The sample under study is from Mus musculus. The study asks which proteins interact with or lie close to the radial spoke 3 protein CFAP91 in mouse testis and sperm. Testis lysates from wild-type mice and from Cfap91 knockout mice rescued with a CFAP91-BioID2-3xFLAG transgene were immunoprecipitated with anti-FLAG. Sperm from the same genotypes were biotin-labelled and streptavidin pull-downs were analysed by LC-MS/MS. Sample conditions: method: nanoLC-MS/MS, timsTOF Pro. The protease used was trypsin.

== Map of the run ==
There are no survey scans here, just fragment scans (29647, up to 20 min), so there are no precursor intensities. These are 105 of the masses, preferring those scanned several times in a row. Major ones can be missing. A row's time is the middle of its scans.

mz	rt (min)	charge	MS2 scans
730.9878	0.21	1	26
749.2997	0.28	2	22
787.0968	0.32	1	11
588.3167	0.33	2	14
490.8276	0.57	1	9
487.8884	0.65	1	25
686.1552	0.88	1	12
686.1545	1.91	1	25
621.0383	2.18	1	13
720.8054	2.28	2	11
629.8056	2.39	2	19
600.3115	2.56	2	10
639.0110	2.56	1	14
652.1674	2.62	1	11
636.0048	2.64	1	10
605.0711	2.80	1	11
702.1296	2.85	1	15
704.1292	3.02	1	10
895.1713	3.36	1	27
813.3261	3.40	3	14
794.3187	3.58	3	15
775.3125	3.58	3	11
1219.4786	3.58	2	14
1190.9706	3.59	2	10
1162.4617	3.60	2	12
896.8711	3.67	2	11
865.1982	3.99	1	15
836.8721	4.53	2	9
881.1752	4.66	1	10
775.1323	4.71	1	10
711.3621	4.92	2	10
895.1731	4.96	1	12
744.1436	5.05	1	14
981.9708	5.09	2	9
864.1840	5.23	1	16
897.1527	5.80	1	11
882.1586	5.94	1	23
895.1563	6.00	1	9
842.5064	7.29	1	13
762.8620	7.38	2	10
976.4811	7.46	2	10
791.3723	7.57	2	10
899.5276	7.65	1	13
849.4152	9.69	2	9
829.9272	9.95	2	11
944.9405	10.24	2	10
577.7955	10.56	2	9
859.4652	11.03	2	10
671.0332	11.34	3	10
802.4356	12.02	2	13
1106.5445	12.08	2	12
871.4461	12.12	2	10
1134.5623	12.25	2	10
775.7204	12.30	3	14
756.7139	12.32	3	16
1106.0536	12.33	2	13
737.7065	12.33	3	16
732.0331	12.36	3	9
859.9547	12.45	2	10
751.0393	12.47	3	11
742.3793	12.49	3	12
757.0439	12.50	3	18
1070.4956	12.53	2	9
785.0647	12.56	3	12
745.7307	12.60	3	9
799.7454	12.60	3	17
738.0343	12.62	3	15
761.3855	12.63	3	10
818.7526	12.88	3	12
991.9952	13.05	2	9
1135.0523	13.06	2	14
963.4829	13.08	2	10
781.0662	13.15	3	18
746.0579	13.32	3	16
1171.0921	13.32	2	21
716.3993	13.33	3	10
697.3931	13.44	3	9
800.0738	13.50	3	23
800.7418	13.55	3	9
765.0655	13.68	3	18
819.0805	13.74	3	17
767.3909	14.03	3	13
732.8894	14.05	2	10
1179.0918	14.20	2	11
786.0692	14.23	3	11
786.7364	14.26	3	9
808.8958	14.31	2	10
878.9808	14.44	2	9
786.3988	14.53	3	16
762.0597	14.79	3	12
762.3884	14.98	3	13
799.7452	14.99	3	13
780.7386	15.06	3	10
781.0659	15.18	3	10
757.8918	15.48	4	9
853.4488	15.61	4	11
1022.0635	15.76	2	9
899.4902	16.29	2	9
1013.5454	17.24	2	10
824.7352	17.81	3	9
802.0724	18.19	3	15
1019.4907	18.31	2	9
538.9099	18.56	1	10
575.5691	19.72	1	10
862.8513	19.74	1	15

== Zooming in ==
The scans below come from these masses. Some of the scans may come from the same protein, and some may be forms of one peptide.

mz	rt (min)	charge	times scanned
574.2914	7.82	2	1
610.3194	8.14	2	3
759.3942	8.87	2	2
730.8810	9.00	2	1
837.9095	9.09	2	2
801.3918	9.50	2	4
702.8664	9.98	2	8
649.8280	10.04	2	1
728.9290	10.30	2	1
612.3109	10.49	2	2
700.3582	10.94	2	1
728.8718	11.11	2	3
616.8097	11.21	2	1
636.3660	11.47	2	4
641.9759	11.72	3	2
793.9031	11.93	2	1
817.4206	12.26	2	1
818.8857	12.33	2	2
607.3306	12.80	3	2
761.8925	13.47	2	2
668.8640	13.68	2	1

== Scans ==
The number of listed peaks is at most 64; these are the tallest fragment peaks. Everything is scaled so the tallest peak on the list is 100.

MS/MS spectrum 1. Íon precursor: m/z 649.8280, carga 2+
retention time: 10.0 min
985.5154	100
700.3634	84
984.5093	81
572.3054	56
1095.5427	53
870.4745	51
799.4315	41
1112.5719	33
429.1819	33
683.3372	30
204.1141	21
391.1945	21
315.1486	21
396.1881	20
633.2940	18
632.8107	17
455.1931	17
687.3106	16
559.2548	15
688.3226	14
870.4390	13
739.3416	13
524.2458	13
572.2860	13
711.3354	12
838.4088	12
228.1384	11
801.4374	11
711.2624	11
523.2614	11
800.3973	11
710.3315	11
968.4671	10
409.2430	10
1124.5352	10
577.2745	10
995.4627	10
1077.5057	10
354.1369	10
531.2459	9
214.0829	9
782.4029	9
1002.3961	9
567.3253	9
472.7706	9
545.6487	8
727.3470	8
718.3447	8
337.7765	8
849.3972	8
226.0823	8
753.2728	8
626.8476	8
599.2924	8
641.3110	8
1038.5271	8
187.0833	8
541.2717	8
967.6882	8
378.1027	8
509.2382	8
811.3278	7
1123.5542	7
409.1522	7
Call: WQNAVQYYVK (99%)
From: WD repeat-containing protein 35 (Wdr35, Q8BND3)
Peaks accounted for: 409.2430 y3, 572.3054 y4, 700.3634 y5, 799.4315 y6, 870.4745 y7, 984.5093 y8, 1112.5719 y9, 315.1486 b2, 429.1819 b3, 599.2924 b5, 727.3470 b6, 683.3372 y5-NH3, 782.4029 y6-NH3, 1095.5427 y9-NH3, 710.3315 b6-NH3, 641.3110 p-NH3++, 391.1945 VQY internal, 455.1931 QYY internal, 985.5154 y8 isotope

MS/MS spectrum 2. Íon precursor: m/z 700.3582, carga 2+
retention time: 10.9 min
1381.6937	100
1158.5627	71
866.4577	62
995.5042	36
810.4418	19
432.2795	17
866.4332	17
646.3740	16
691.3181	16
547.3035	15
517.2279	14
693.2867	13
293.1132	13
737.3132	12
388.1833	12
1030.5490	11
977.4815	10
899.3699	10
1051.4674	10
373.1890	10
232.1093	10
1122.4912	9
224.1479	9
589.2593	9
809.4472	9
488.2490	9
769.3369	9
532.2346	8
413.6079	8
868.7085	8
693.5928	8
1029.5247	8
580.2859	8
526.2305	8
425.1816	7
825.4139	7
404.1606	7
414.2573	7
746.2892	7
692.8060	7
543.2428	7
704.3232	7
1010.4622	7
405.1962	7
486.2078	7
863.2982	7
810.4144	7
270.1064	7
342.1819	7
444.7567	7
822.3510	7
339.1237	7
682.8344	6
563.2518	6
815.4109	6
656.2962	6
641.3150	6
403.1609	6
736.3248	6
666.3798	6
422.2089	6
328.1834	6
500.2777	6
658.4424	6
Call: QLYEGYVDTALK (99%)
From: WD repeat-containing protein 35 (Wdr35, Q8BND3)
Peaks accounted for: 432.2795 y4, 547.3035 y5, 646.3740 y6, 866.4577 y8, 995.5042 y9, 1158.5627 y10, 977.4815 y9-H2O, 388.1833 b3-NH3, 517.2279 b4-NH3, 736.3248 b6-H2O, 737.3132 b6-NH3, 1051.4674 b9-H2O

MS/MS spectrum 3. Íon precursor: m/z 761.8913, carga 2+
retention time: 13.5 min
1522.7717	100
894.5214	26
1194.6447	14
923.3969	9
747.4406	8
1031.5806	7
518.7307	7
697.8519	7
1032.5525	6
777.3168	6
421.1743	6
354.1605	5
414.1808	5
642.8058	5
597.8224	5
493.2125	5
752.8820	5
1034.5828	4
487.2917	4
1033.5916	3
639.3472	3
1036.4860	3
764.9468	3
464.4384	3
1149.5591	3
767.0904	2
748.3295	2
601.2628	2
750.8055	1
Call: GAEAYHFFILAQR (99%)
From: WD repeat-containing protein 35 (Wdr35, Q8BND3)
Peaks accounted for: 487.2917 y4, 747.4406 y6, 894.5214 y7, 1031.5806 y8, 1194.6447 y9, 597.8224 y9++, 697.8519 y11++, 923.3969 b8, 1036.4860 b9, 1149.5591 b10, 752.8820 p-H2O++, 1522.7717 p

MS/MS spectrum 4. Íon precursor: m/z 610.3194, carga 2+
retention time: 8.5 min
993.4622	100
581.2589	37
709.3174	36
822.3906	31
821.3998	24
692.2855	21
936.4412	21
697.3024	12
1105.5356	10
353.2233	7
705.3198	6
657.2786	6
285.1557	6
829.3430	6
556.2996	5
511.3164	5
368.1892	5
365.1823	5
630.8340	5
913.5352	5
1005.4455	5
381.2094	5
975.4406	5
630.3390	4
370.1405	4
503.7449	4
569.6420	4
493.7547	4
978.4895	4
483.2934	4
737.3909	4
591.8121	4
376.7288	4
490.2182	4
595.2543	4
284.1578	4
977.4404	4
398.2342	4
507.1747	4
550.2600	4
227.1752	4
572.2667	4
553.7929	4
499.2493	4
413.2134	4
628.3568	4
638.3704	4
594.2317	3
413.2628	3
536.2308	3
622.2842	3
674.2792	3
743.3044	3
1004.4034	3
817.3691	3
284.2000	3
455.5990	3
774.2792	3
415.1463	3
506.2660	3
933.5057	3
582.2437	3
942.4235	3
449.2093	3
Call: LLGNLQSESMK (99%)
From: WD repeat-containing protein 35 (Wdr35, Q8BND3)
Peaks accounted for: 365.1823 y3, 581.2589 y5, 709.3174 y6, 822.3906 y7, 936.4412 y8, 993.4622 y9, 227.1752 b2, 284.2000 b3, 398.2342 b4, 511.3164 b5, 692.2855 y6-NH3, 975.4406 y9-H2O, 381.2094 b4-NH3, 285.1557 LGN internal, 413.2134 GNLQ internal

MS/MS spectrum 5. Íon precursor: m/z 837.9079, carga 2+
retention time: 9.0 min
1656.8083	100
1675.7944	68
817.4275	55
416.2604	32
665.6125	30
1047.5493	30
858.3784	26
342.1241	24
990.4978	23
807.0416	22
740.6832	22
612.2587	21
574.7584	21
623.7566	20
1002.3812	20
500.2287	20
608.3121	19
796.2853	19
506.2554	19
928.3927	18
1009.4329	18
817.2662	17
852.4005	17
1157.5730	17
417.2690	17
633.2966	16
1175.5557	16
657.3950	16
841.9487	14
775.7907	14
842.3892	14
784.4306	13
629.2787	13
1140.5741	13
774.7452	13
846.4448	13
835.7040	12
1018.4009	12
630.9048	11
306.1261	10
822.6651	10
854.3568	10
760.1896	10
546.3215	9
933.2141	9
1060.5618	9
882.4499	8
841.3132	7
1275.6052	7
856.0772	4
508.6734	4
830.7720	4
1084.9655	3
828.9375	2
Call: QEELETQC(cam)IQLQR (90%)
From: UBX domain-containing protein 11 (Ubxn11, Q9D572)
Peaks accounted for: 416.2604 y3, 657.3950 y5, 817.4275 y6, 1175.5557 y9, 500.2287 b4, 629.2787 b5, 858.3784 b7, 1018.4009 b8, 1157.5730 y9-H2O, 612.2587 b5-NH3

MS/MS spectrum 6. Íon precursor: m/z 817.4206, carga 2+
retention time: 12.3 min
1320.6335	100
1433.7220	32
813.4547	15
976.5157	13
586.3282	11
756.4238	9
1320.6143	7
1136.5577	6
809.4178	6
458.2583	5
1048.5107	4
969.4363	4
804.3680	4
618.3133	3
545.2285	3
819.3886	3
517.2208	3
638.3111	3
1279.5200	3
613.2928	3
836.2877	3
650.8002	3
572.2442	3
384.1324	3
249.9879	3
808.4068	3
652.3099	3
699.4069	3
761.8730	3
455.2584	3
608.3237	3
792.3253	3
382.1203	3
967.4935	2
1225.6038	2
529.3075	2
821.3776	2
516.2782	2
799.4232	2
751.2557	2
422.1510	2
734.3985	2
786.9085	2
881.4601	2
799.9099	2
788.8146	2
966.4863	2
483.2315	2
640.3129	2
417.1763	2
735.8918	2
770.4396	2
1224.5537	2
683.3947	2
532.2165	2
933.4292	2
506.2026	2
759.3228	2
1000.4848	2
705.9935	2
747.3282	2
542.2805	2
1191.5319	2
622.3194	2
Call: ISLPSC(cam)YGGIGAPVSR (99%)
From: UBX domain-containing protein 11 (Ubxn11, Q9D572)
Peaks accounted for: 529.3075 y5, 586.3282 y6, 699.4069 y7, 813.4547 y9, 976.5157 y10, 1136.5577 y11, 1320.6335 y13, 1433.7220 y14, 821.3776 b7, 1048.5107 b10, 652.3099 y13-NH3++, 640.3129 b6-H2O, 808.4068 p-H2O++

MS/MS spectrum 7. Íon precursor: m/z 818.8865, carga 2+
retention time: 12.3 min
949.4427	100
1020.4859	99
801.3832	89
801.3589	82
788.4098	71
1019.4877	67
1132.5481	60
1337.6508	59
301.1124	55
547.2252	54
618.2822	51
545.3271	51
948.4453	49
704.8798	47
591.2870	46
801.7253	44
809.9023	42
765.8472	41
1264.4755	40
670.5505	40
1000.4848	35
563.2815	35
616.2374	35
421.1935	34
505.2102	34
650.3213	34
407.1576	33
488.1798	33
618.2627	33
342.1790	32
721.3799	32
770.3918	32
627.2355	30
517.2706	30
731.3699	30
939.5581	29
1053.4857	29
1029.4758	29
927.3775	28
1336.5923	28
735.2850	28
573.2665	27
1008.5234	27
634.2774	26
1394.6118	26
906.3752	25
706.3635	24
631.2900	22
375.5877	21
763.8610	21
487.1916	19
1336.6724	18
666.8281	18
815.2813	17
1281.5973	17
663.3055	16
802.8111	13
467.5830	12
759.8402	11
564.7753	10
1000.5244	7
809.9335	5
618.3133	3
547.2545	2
Call: (cam)-DQGFIAC(cam)GGEDGLLK (45%); or D(cam)QGFIAC(cam)GGEDGLLK (15%); or something unlisted (40%)
Same sequence; the site is what is uncertain.
From: WD repeat-containing protein 35 (Wdr35, Q8BND3), if the peptide is right
Peaks accounted for (best match): 545.3271 y5, 788.4098 y8, 948.4453 y9, 1019.4877 y10, 1132.5481 y11, 1336.6724 y13, 301.1124 b2, 505.2102 b4, 618.2822 b5, 906.3752 b8, 1264.4755 b12, 770.3918 y8-H2O, 487.1916 b4-H2O, 488.1798 b4-NH3

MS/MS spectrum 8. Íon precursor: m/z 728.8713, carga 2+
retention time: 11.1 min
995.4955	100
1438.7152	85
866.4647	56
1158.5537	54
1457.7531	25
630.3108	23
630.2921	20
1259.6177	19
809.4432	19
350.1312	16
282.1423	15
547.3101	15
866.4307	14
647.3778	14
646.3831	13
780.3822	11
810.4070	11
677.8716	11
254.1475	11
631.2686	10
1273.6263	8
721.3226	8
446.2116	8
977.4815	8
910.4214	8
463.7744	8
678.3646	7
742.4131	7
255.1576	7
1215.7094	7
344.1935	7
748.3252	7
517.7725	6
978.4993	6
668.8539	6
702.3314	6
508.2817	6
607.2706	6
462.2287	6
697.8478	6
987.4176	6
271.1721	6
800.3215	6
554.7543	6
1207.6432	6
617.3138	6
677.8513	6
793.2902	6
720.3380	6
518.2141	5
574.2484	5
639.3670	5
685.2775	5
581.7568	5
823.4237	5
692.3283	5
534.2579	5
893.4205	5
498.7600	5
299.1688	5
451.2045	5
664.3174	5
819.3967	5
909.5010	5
Against scan 2, this peptide measures about 57.03 Da heavier. Shared peaks include that scan's y5, y6, y8, y9 and y10.
Call: (cam)-QLYEGYVDTALK (55%); or something unlisted (45%)
From: WD repeat-containing protein 35 (Wdr35, Q8BND3), if the peptide is right
Peaks accounted for: 547.3101 y5, 646.3831 y6, 809.4432 y7, 866.4647 y8, 995.4955 y9, 1158.5537 y10, 299.1688 b2, 462.2287 b3, 910.4214 b7, 977.4815 y9-H2O, 282.1423 b2-NH3, 574.2484 b4-NH3, 630.2921 b5-H2O, 631.2686 b5-NH3, 893.4205 b7-NH3, 271.1721 a2, 720.3380 p-NH3++, 350.1312 YEG internal

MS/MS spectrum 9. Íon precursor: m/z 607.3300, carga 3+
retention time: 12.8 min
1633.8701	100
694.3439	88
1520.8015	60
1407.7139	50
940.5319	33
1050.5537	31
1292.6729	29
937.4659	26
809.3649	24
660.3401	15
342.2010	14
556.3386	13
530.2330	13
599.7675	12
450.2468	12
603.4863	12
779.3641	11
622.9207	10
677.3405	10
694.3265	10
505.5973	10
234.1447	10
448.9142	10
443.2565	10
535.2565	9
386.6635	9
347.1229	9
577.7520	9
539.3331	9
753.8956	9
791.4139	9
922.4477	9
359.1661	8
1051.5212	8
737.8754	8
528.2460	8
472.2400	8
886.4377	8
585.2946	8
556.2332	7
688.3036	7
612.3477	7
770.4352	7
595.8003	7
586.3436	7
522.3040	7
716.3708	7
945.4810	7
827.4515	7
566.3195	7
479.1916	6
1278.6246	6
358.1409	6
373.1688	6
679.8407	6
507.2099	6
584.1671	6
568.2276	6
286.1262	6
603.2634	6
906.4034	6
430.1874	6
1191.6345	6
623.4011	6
Call: SVLLDEILKDPEHPSK (99%)
From: WD repeat-containing protein 35 (Wdr35, Q8BND3)
Peaks accounted for: 234.1447 y2, 694.3439 y6, 809.3649 y7, 937.4659 y8, 1050.5537 y9, 1292.6729 y11, 1407.7139 y12, 1520.8015 y13, 1633.8701 y14, 770.4352 b7, 612.3477 b11++, 450.2468 y4-H2O, 342.2010 LLD internal

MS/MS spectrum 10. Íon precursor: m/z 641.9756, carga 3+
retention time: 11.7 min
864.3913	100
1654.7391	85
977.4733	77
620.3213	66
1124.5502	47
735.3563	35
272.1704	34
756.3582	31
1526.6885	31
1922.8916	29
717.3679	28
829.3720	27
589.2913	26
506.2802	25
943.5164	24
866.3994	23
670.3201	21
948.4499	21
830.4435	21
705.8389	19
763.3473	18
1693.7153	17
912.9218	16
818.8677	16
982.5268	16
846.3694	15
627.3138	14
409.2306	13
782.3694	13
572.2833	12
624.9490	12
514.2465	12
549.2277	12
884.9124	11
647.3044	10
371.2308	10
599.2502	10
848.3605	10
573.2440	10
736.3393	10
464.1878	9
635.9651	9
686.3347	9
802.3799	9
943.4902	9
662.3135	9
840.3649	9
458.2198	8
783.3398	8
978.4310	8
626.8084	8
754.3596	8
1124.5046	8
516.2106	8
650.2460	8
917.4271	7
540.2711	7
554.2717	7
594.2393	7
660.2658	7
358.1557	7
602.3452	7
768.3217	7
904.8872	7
Call: VGIEDASQFIEDNPHPR (99%)
From: WD repeat-containing protein 35 (Wdr35, Q8BND3)
Peaks accounted for: 272.1704 y2, 409.2306 y3, 506.2802 y4, 620.3213 y5, 735.3563 y6, 864.3913 y7, 977.4733 y8, 1124.5502 y9, 626.8084 y10++, 670.3201 y11++, 705.8389 y12++, 763.3473 y13++, 1654.7391 y14, 912.9218 y16++, 514.2465 b5, 846.3694 y7-H2O, 554.2717 y9-NH3++, 754.3596 y13-H2O++, 818.8677 y14-H2O++, 782.3694 b8-H2O, 783.3398 b8-NH3, 866.3994 b16-H2O++, 635.9651 p-H2O+++, 464.1878 DNPH internal

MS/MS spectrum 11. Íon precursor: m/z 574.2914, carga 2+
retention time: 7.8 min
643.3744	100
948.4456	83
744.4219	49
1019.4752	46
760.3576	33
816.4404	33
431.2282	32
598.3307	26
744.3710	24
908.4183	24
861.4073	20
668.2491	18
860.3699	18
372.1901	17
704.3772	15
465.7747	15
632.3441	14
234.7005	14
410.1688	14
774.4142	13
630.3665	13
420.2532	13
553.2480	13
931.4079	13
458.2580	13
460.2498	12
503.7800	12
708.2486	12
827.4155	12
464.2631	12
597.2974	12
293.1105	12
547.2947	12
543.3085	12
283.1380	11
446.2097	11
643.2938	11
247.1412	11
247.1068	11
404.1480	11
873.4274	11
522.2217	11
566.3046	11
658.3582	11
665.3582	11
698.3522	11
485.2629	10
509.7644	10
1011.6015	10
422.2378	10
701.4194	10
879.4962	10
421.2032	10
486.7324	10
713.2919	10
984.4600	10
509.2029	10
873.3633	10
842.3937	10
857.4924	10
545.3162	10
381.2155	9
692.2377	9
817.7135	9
Call: KASYFFDAAK (99%)
From: WD repeat-containing protein 35 (Wdr35, Q8BND3)
Peaks accounted for: 698.3522 y6, 861.4073 y7, 948.4456 y8, 1019.4752 y9, 597.2974 b5, 744.3710 b6, 931.4079 y8-NH3, 421.2032 b7-H2O++, 984.4600 b9-NH3, 410.1688 FFD internal

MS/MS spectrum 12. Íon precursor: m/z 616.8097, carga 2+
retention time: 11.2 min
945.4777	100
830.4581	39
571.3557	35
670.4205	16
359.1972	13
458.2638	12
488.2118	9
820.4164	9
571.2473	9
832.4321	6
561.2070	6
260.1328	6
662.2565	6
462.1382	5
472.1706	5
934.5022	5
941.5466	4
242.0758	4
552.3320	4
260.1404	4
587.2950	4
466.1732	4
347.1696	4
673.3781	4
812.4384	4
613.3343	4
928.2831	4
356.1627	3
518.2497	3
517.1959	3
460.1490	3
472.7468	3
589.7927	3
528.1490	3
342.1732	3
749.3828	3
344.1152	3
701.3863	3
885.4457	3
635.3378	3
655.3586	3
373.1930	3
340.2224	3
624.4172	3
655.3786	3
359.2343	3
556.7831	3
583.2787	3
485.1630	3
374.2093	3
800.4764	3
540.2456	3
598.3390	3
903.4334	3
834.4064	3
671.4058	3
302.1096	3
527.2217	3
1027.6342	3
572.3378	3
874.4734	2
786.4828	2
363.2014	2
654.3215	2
Call: TWDC(cam)VLVSPR (99%)
From: 85/88 kDa calcium-independent phospholipase A2 (Pla2g6, P97819)
Peaks accounted for: 359.1972 y3, 458.2638 y4, 571.3557 y5, 670.4205 y6, 830.4581 y7, 945.4777 y8, 662.2565 b5, 342.1732 y3-NH3, 812.4384 y7-H2O, 260.1404 a2, 302.1096 WD internal, 462.1382 WDC(cam) internal, 488.2118 DC(cam)VL internal, 561.2070 WDC(cam)V internal

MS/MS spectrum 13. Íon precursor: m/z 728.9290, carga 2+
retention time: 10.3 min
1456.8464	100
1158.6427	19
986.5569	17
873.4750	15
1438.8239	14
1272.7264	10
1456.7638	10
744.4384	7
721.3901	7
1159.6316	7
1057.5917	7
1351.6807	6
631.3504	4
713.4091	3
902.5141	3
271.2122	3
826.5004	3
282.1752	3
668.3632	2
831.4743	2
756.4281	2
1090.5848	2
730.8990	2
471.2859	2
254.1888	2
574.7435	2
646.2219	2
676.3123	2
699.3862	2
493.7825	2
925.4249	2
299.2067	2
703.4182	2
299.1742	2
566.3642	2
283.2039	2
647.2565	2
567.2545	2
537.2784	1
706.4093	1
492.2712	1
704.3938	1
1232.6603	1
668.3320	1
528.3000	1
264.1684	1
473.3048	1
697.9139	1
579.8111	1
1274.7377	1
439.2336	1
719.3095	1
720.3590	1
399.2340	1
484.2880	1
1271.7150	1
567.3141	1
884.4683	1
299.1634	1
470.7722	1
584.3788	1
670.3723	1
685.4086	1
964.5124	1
Call: (cam)-KLTALEINQITR (75%); or K(cam)LTALEINQITR (10%); or something unlisted (15%)
Same sequence; the site is what is uncertain.
From: WD repeat-containing protein 35 (Wdr35, Q8BND3)
Peaks accounted for (best match): 631.3504 y5, 744.4384 y6, 873.4750 y7, 986.5569 y8, 493.7825 y8++, 1057.5917 y9, 1158.6427 y10, 1271.7150 y11, 299.2067 b2, 471.2859 b4, 584.3788 b5, 713.4091 b6, 826.5004 b7, 470.7722 b8++, 566.3642 b5-H2O, 271.2122 a2, 1456.8464 p

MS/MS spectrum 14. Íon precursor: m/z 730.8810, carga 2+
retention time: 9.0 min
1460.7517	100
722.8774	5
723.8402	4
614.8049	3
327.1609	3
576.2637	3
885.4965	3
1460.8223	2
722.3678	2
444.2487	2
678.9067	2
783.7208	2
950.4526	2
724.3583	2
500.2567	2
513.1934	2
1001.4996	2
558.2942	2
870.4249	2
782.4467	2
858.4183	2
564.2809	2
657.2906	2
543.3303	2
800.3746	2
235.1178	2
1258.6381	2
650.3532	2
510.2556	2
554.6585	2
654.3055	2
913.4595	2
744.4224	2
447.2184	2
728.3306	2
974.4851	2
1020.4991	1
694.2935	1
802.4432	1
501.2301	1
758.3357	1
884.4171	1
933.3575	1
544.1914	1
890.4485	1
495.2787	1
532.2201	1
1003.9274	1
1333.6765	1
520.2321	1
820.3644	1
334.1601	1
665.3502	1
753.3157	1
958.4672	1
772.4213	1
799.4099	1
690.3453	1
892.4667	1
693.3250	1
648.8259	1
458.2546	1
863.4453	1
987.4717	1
Call: KSELNSLLEGGEGK (90%)
From: WD repeat-containing protein 35 (Wdr35, Q8BND3)
Peaks accounted for: 447.2184 y5, 576.2637 y6, 802.4432 y8, 458.2546 b4, 772.4213 b7, 885.4965 b8, 614.8049 y12-NH3++, 327.1609 b3-H2O, 648.8259 b13-H2O++, 744.4224 a7, 722.3678 p-NH3++, 1460.7517 p

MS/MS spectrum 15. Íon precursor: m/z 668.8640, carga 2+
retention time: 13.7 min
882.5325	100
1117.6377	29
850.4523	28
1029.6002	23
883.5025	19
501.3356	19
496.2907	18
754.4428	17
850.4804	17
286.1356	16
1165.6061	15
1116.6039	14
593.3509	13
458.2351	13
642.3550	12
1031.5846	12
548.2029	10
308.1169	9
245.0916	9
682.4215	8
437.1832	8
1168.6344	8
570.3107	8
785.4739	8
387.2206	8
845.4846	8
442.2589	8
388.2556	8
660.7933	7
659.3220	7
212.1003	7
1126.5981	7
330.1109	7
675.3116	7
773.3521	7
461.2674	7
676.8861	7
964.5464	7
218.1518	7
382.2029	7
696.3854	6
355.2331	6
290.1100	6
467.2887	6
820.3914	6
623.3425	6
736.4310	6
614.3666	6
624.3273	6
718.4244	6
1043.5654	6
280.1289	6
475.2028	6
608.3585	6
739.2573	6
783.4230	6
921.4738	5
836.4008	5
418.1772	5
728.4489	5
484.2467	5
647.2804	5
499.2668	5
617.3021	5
Call: (cam)-YSFPNVALIQK (70%); or something unlisted (30%)
From: WD repeat-containing protein 35 (Wdr35, Q8BND3), if the peptide is right
Peaks accounted for: 388.2556 y3, 501.3356 y4, 785.4739 y7, 882.5325 y8, 1029.6002 y9, 308.1169 b2, 836.4008 b7, 290.1100 b2-H2O, 437.1832 b3-H2O, 280.1289 a2, 355.2331 LIQ internal, 382.2029 PNVA internal, 458.2351 FPNV internal

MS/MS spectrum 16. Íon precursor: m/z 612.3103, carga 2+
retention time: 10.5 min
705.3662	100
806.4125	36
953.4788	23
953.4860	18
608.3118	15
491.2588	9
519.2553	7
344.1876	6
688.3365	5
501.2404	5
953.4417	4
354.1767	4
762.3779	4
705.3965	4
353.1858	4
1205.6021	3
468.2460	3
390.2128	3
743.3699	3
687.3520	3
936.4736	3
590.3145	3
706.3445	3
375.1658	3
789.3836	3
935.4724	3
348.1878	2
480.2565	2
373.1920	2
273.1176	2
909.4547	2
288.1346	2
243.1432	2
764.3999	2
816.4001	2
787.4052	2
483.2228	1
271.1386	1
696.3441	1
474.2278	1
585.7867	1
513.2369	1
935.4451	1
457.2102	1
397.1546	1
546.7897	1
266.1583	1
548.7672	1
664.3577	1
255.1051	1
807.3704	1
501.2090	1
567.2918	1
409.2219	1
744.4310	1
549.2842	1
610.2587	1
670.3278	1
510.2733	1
Call: GGGVFTPGAAFSR (99%)
From: Saccharopine dehydrogenase-like oxidoreductase (Sccpdh, Q8R127)
Peaks accounted for: 409.2219 y3, 480.2565 y4, 608.3118 y6, 705.3662 y7, 353.1858 y7++, 806.4125 y8, 953.4860 y9, 271.1386 b4, 519.2553 b6, 687.3520 y7-H2O, 688.3365 y7-NH3, 344.1876 y7-H2O++, 789.3836 y8-NH3, 935.4724 y9-H2O, 468.2460 y9-H2O++, 501.2404 b6-H2O, 243.1432 a4, 491.2588 a6, 936.4736 y9-H2O isotope

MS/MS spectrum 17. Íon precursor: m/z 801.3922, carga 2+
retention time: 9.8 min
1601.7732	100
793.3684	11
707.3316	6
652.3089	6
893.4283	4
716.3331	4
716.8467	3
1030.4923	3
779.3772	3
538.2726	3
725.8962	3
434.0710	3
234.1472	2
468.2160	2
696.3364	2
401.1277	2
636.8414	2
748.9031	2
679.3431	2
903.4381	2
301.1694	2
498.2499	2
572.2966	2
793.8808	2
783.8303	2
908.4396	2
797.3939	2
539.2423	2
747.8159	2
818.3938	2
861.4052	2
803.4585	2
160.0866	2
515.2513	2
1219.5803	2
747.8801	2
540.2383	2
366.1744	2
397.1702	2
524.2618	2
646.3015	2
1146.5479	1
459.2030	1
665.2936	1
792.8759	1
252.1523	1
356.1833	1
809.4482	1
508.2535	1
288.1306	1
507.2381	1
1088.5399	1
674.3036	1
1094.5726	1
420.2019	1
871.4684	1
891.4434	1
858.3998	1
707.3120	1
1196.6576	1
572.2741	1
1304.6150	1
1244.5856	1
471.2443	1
Call: GIQLC(cam)HVTWSADSK (90%)
From: WD repeat-containing protein 35 (Wdr35, Q8BND3)
Peaks accounted for: 234.1472 y2, 420.2019 y4, 507.2381 y5, 893.4283 y8, 1030.4923 y9, 652.3089 y11++, 716.3331 y12++, 572.2966 b5, 707.3316 y12-H2O++, 891.4434 b8-H2O, 792.8759 p-NH3++, 1601.7732 p

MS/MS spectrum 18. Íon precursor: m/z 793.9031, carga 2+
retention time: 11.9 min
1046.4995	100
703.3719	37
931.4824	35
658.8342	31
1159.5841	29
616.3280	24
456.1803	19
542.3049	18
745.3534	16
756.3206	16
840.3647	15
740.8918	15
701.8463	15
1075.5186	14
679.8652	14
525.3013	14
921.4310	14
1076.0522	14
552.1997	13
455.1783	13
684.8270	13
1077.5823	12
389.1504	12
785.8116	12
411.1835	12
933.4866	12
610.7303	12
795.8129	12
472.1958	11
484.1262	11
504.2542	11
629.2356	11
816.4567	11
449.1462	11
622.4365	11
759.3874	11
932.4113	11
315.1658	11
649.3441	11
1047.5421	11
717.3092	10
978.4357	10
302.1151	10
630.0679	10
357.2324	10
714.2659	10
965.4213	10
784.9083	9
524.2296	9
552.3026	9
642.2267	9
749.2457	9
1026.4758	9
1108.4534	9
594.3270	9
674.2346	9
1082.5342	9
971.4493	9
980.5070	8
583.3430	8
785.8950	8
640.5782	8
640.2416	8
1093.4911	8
Call: AIDQLDDLSLQEAR (99%)
From: Homeodomain-interacting protein kinase 4 (Hipk4, Q3V016)
Peaks accounted for: 703.3719 y6, 816.4567 y7, 931.4824 y8, 1046.4995 y9, 1159.5841 y10, 701.8463 y12++, 971.4493 b9, 411.1835 b4-NH3, 784.9083 p-H2O++

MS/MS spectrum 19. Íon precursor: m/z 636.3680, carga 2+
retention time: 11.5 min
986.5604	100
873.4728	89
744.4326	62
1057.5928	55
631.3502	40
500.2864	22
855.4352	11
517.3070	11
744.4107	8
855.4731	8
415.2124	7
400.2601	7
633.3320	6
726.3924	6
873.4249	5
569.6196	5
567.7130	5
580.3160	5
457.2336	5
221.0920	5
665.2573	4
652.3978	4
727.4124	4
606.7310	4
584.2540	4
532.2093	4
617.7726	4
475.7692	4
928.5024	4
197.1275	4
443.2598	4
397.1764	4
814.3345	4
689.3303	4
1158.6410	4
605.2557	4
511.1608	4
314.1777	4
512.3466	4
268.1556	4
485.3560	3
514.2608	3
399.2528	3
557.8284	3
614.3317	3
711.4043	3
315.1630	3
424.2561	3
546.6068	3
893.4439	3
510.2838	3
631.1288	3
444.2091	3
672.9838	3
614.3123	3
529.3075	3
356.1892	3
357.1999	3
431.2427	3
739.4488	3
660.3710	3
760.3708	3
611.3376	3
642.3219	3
Call: LTALEINQITR (99%)
From: WD repeat-containing protein 35 (Wdr35, Q8BND3)
Peaks accounted for: 517.3070 y4, 631.3502 y5, 744.4326 y6, 873.4728 y7, 986.5604 y8, 1057.5928 y9, 529.3075 y9++, 1158.6410 y10, 399.2528 b4, 500.2864 y4-NH3, 727.4124 y6-NH3, 855.4731 y7-H2O, 197.1275 b2-H2O, 510.2838 b5-H2O, 356.1892 INQ internal

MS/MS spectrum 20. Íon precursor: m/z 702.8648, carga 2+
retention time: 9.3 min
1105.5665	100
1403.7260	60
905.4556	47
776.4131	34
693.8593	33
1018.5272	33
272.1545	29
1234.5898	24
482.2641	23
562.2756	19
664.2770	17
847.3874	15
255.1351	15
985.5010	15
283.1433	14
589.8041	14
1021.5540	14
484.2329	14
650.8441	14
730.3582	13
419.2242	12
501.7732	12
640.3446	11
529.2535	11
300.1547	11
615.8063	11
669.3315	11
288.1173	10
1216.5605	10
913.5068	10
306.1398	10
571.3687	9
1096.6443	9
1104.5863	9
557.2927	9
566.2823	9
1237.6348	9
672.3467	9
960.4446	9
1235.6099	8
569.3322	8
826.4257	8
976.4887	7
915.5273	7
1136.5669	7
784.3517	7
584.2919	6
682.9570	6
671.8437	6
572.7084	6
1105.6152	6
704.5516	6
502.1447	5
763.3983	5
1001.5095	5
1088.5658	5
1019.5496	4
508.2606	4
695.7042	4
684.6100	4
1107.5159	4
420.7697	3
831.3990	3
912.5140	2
Call: (cam)-LESLETLSAEQK (70%); or something unlisted (30%)
From: WD repeat-containing protein 35 (Wdr35, Q8BND3), if the peptide is right
Peaks accounted for: 562.2756 y5, 776.4131 y7, 905.4556 y8, 1018.5272 y9, 1105.5665 y10, 1234.5898 y11, 300.1547 b2, 730.3582 b6, 1001.5095 b9, 482.2641 b4-H2O, 272.1545 a2, 693.8593 p-H2O++, 288.1173 SAE internal

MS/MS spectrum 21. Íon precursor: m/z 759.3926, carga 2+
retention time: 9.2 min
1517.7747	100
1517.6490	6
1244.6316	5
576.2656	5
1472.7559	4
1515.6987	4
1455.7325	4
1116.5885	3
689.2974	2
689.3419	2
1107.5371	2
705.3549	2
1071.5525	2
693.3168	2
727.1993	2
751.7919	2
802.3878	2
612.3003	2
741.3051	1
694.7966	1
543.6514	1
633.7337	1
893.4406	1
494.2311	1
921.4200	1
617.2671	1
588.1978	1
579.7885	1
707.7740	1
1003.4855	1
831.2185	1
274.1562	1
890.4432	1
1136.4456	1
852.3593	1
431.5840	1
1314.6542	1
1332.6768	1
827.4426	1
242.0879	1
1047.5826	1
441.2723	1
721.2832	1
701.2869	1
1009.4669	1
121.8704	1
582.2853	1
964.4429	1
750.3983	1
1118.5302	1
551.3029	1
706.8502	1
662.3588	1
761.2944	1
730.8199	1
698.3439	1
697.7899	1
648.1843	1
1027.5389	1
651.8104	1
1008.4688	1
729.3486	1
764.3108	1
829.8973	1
Call: (cam)-KSELNSLLEGGEGK (20%); or K(cam)SELNSLLEGGEGK (10%); or KSE(cam)LNSLLEGGEGK (5%); or something unlisted (65%)
Same sequence; the site is what is uncertain.
From: WD repeat-containing protein 35 (Wdr35, Q8BND3), if the peptide is right
Peaks accounted for (best match): 576.2656 y6, 689.3419 y7, 1003.4855 y10, 1116.5885 y11, 1332.6768 y13, 1071.5525 b9, 1314.6542 b12, 612.3003 b5-NH3, 698.3439 b6-H2O, 750.3983 p-H2O++, 1517.7747 p

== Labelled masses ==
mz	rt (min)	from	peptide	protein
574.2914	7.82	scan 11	KASYFFDAAK	Wdr35
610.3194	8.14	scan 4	LLGNLQSESMK	Wdr35
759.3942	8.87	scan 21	(cam)-KSELNSLLEGGEGK (only a guess)	Wdr35, if the peptide is right
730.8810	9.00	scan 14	KSELNSLLEGGEGK	Wdr35
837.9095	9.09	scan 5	QEELETQC(cam)IQLQR	Ubxn11
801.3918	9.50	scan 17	GIQLC(cam)HVTWSADSK	Wdr35
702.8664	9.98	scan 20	(cam)-LESLETLSAEQK (uncertain)	Wdr35, if the peptide is right
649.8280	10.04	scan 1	WQNAVQYYVK	Wdr35
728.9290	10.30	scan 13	(cam)-KLTALEINQITR (site uncertain)	Wdr35
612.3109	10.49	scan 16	GGGVFTPGAAFSR	Sccpdh
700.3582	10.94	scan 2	QLYEGYVDTALK	Wdr35
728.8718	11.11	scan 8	(cam)-QLYEGYVDTALK (uncertain)	Wdr35, if the peptide is right
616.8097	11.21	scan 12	TWDC(cam)VLVSPR	Pla2g6
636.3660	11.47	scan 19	LTALEINQITR	Wdr35
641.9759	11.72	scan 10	VGIEDASQFIEDNPHPR	Wdr35
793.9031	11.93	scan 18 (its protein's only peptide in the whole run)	AIDQLDDLSLQEAR	Hipk4 (rests on one peptide)
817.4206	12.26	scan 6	ISLPSC(cam)YGGIGAPVSR	Ubxn11
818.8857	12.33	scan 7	(cam)-DQGFIAC(cam)GGEDGLLK (only a guess)	Wdr35, if the peptide is right
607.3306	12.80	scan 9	SVLLDEILKDPEHPSK	Wdr35
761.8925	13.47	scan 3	GAEAYHFFILAQR	Wdr35
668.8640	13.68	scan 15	(cam)-YSFPNVALIQK (uncertain)	Wdr35, if the peptide is right

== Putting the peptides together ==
- Scans 1, 2, 3, 4, 9, 10, 11, 13, 14, 17 and 19: 11 peptides of WD repeat-containing protein 35 (Wdr35, Q8BND3). These scans cover residues 156-169, 459-470, 645-660, 681-697, 733-743, 816-825, 939-948, 1026-1050 and 1123-1136 of its 1181 residues. Scans 7, 8, 15, 20 and 21 may belong here too.
- Scans 5 and 6: 2 peptides of UBX domain-containing protein 11 (Ubxn11, Q9D572). These scans cover residues 50-65 and 124-136 of its 484 residues.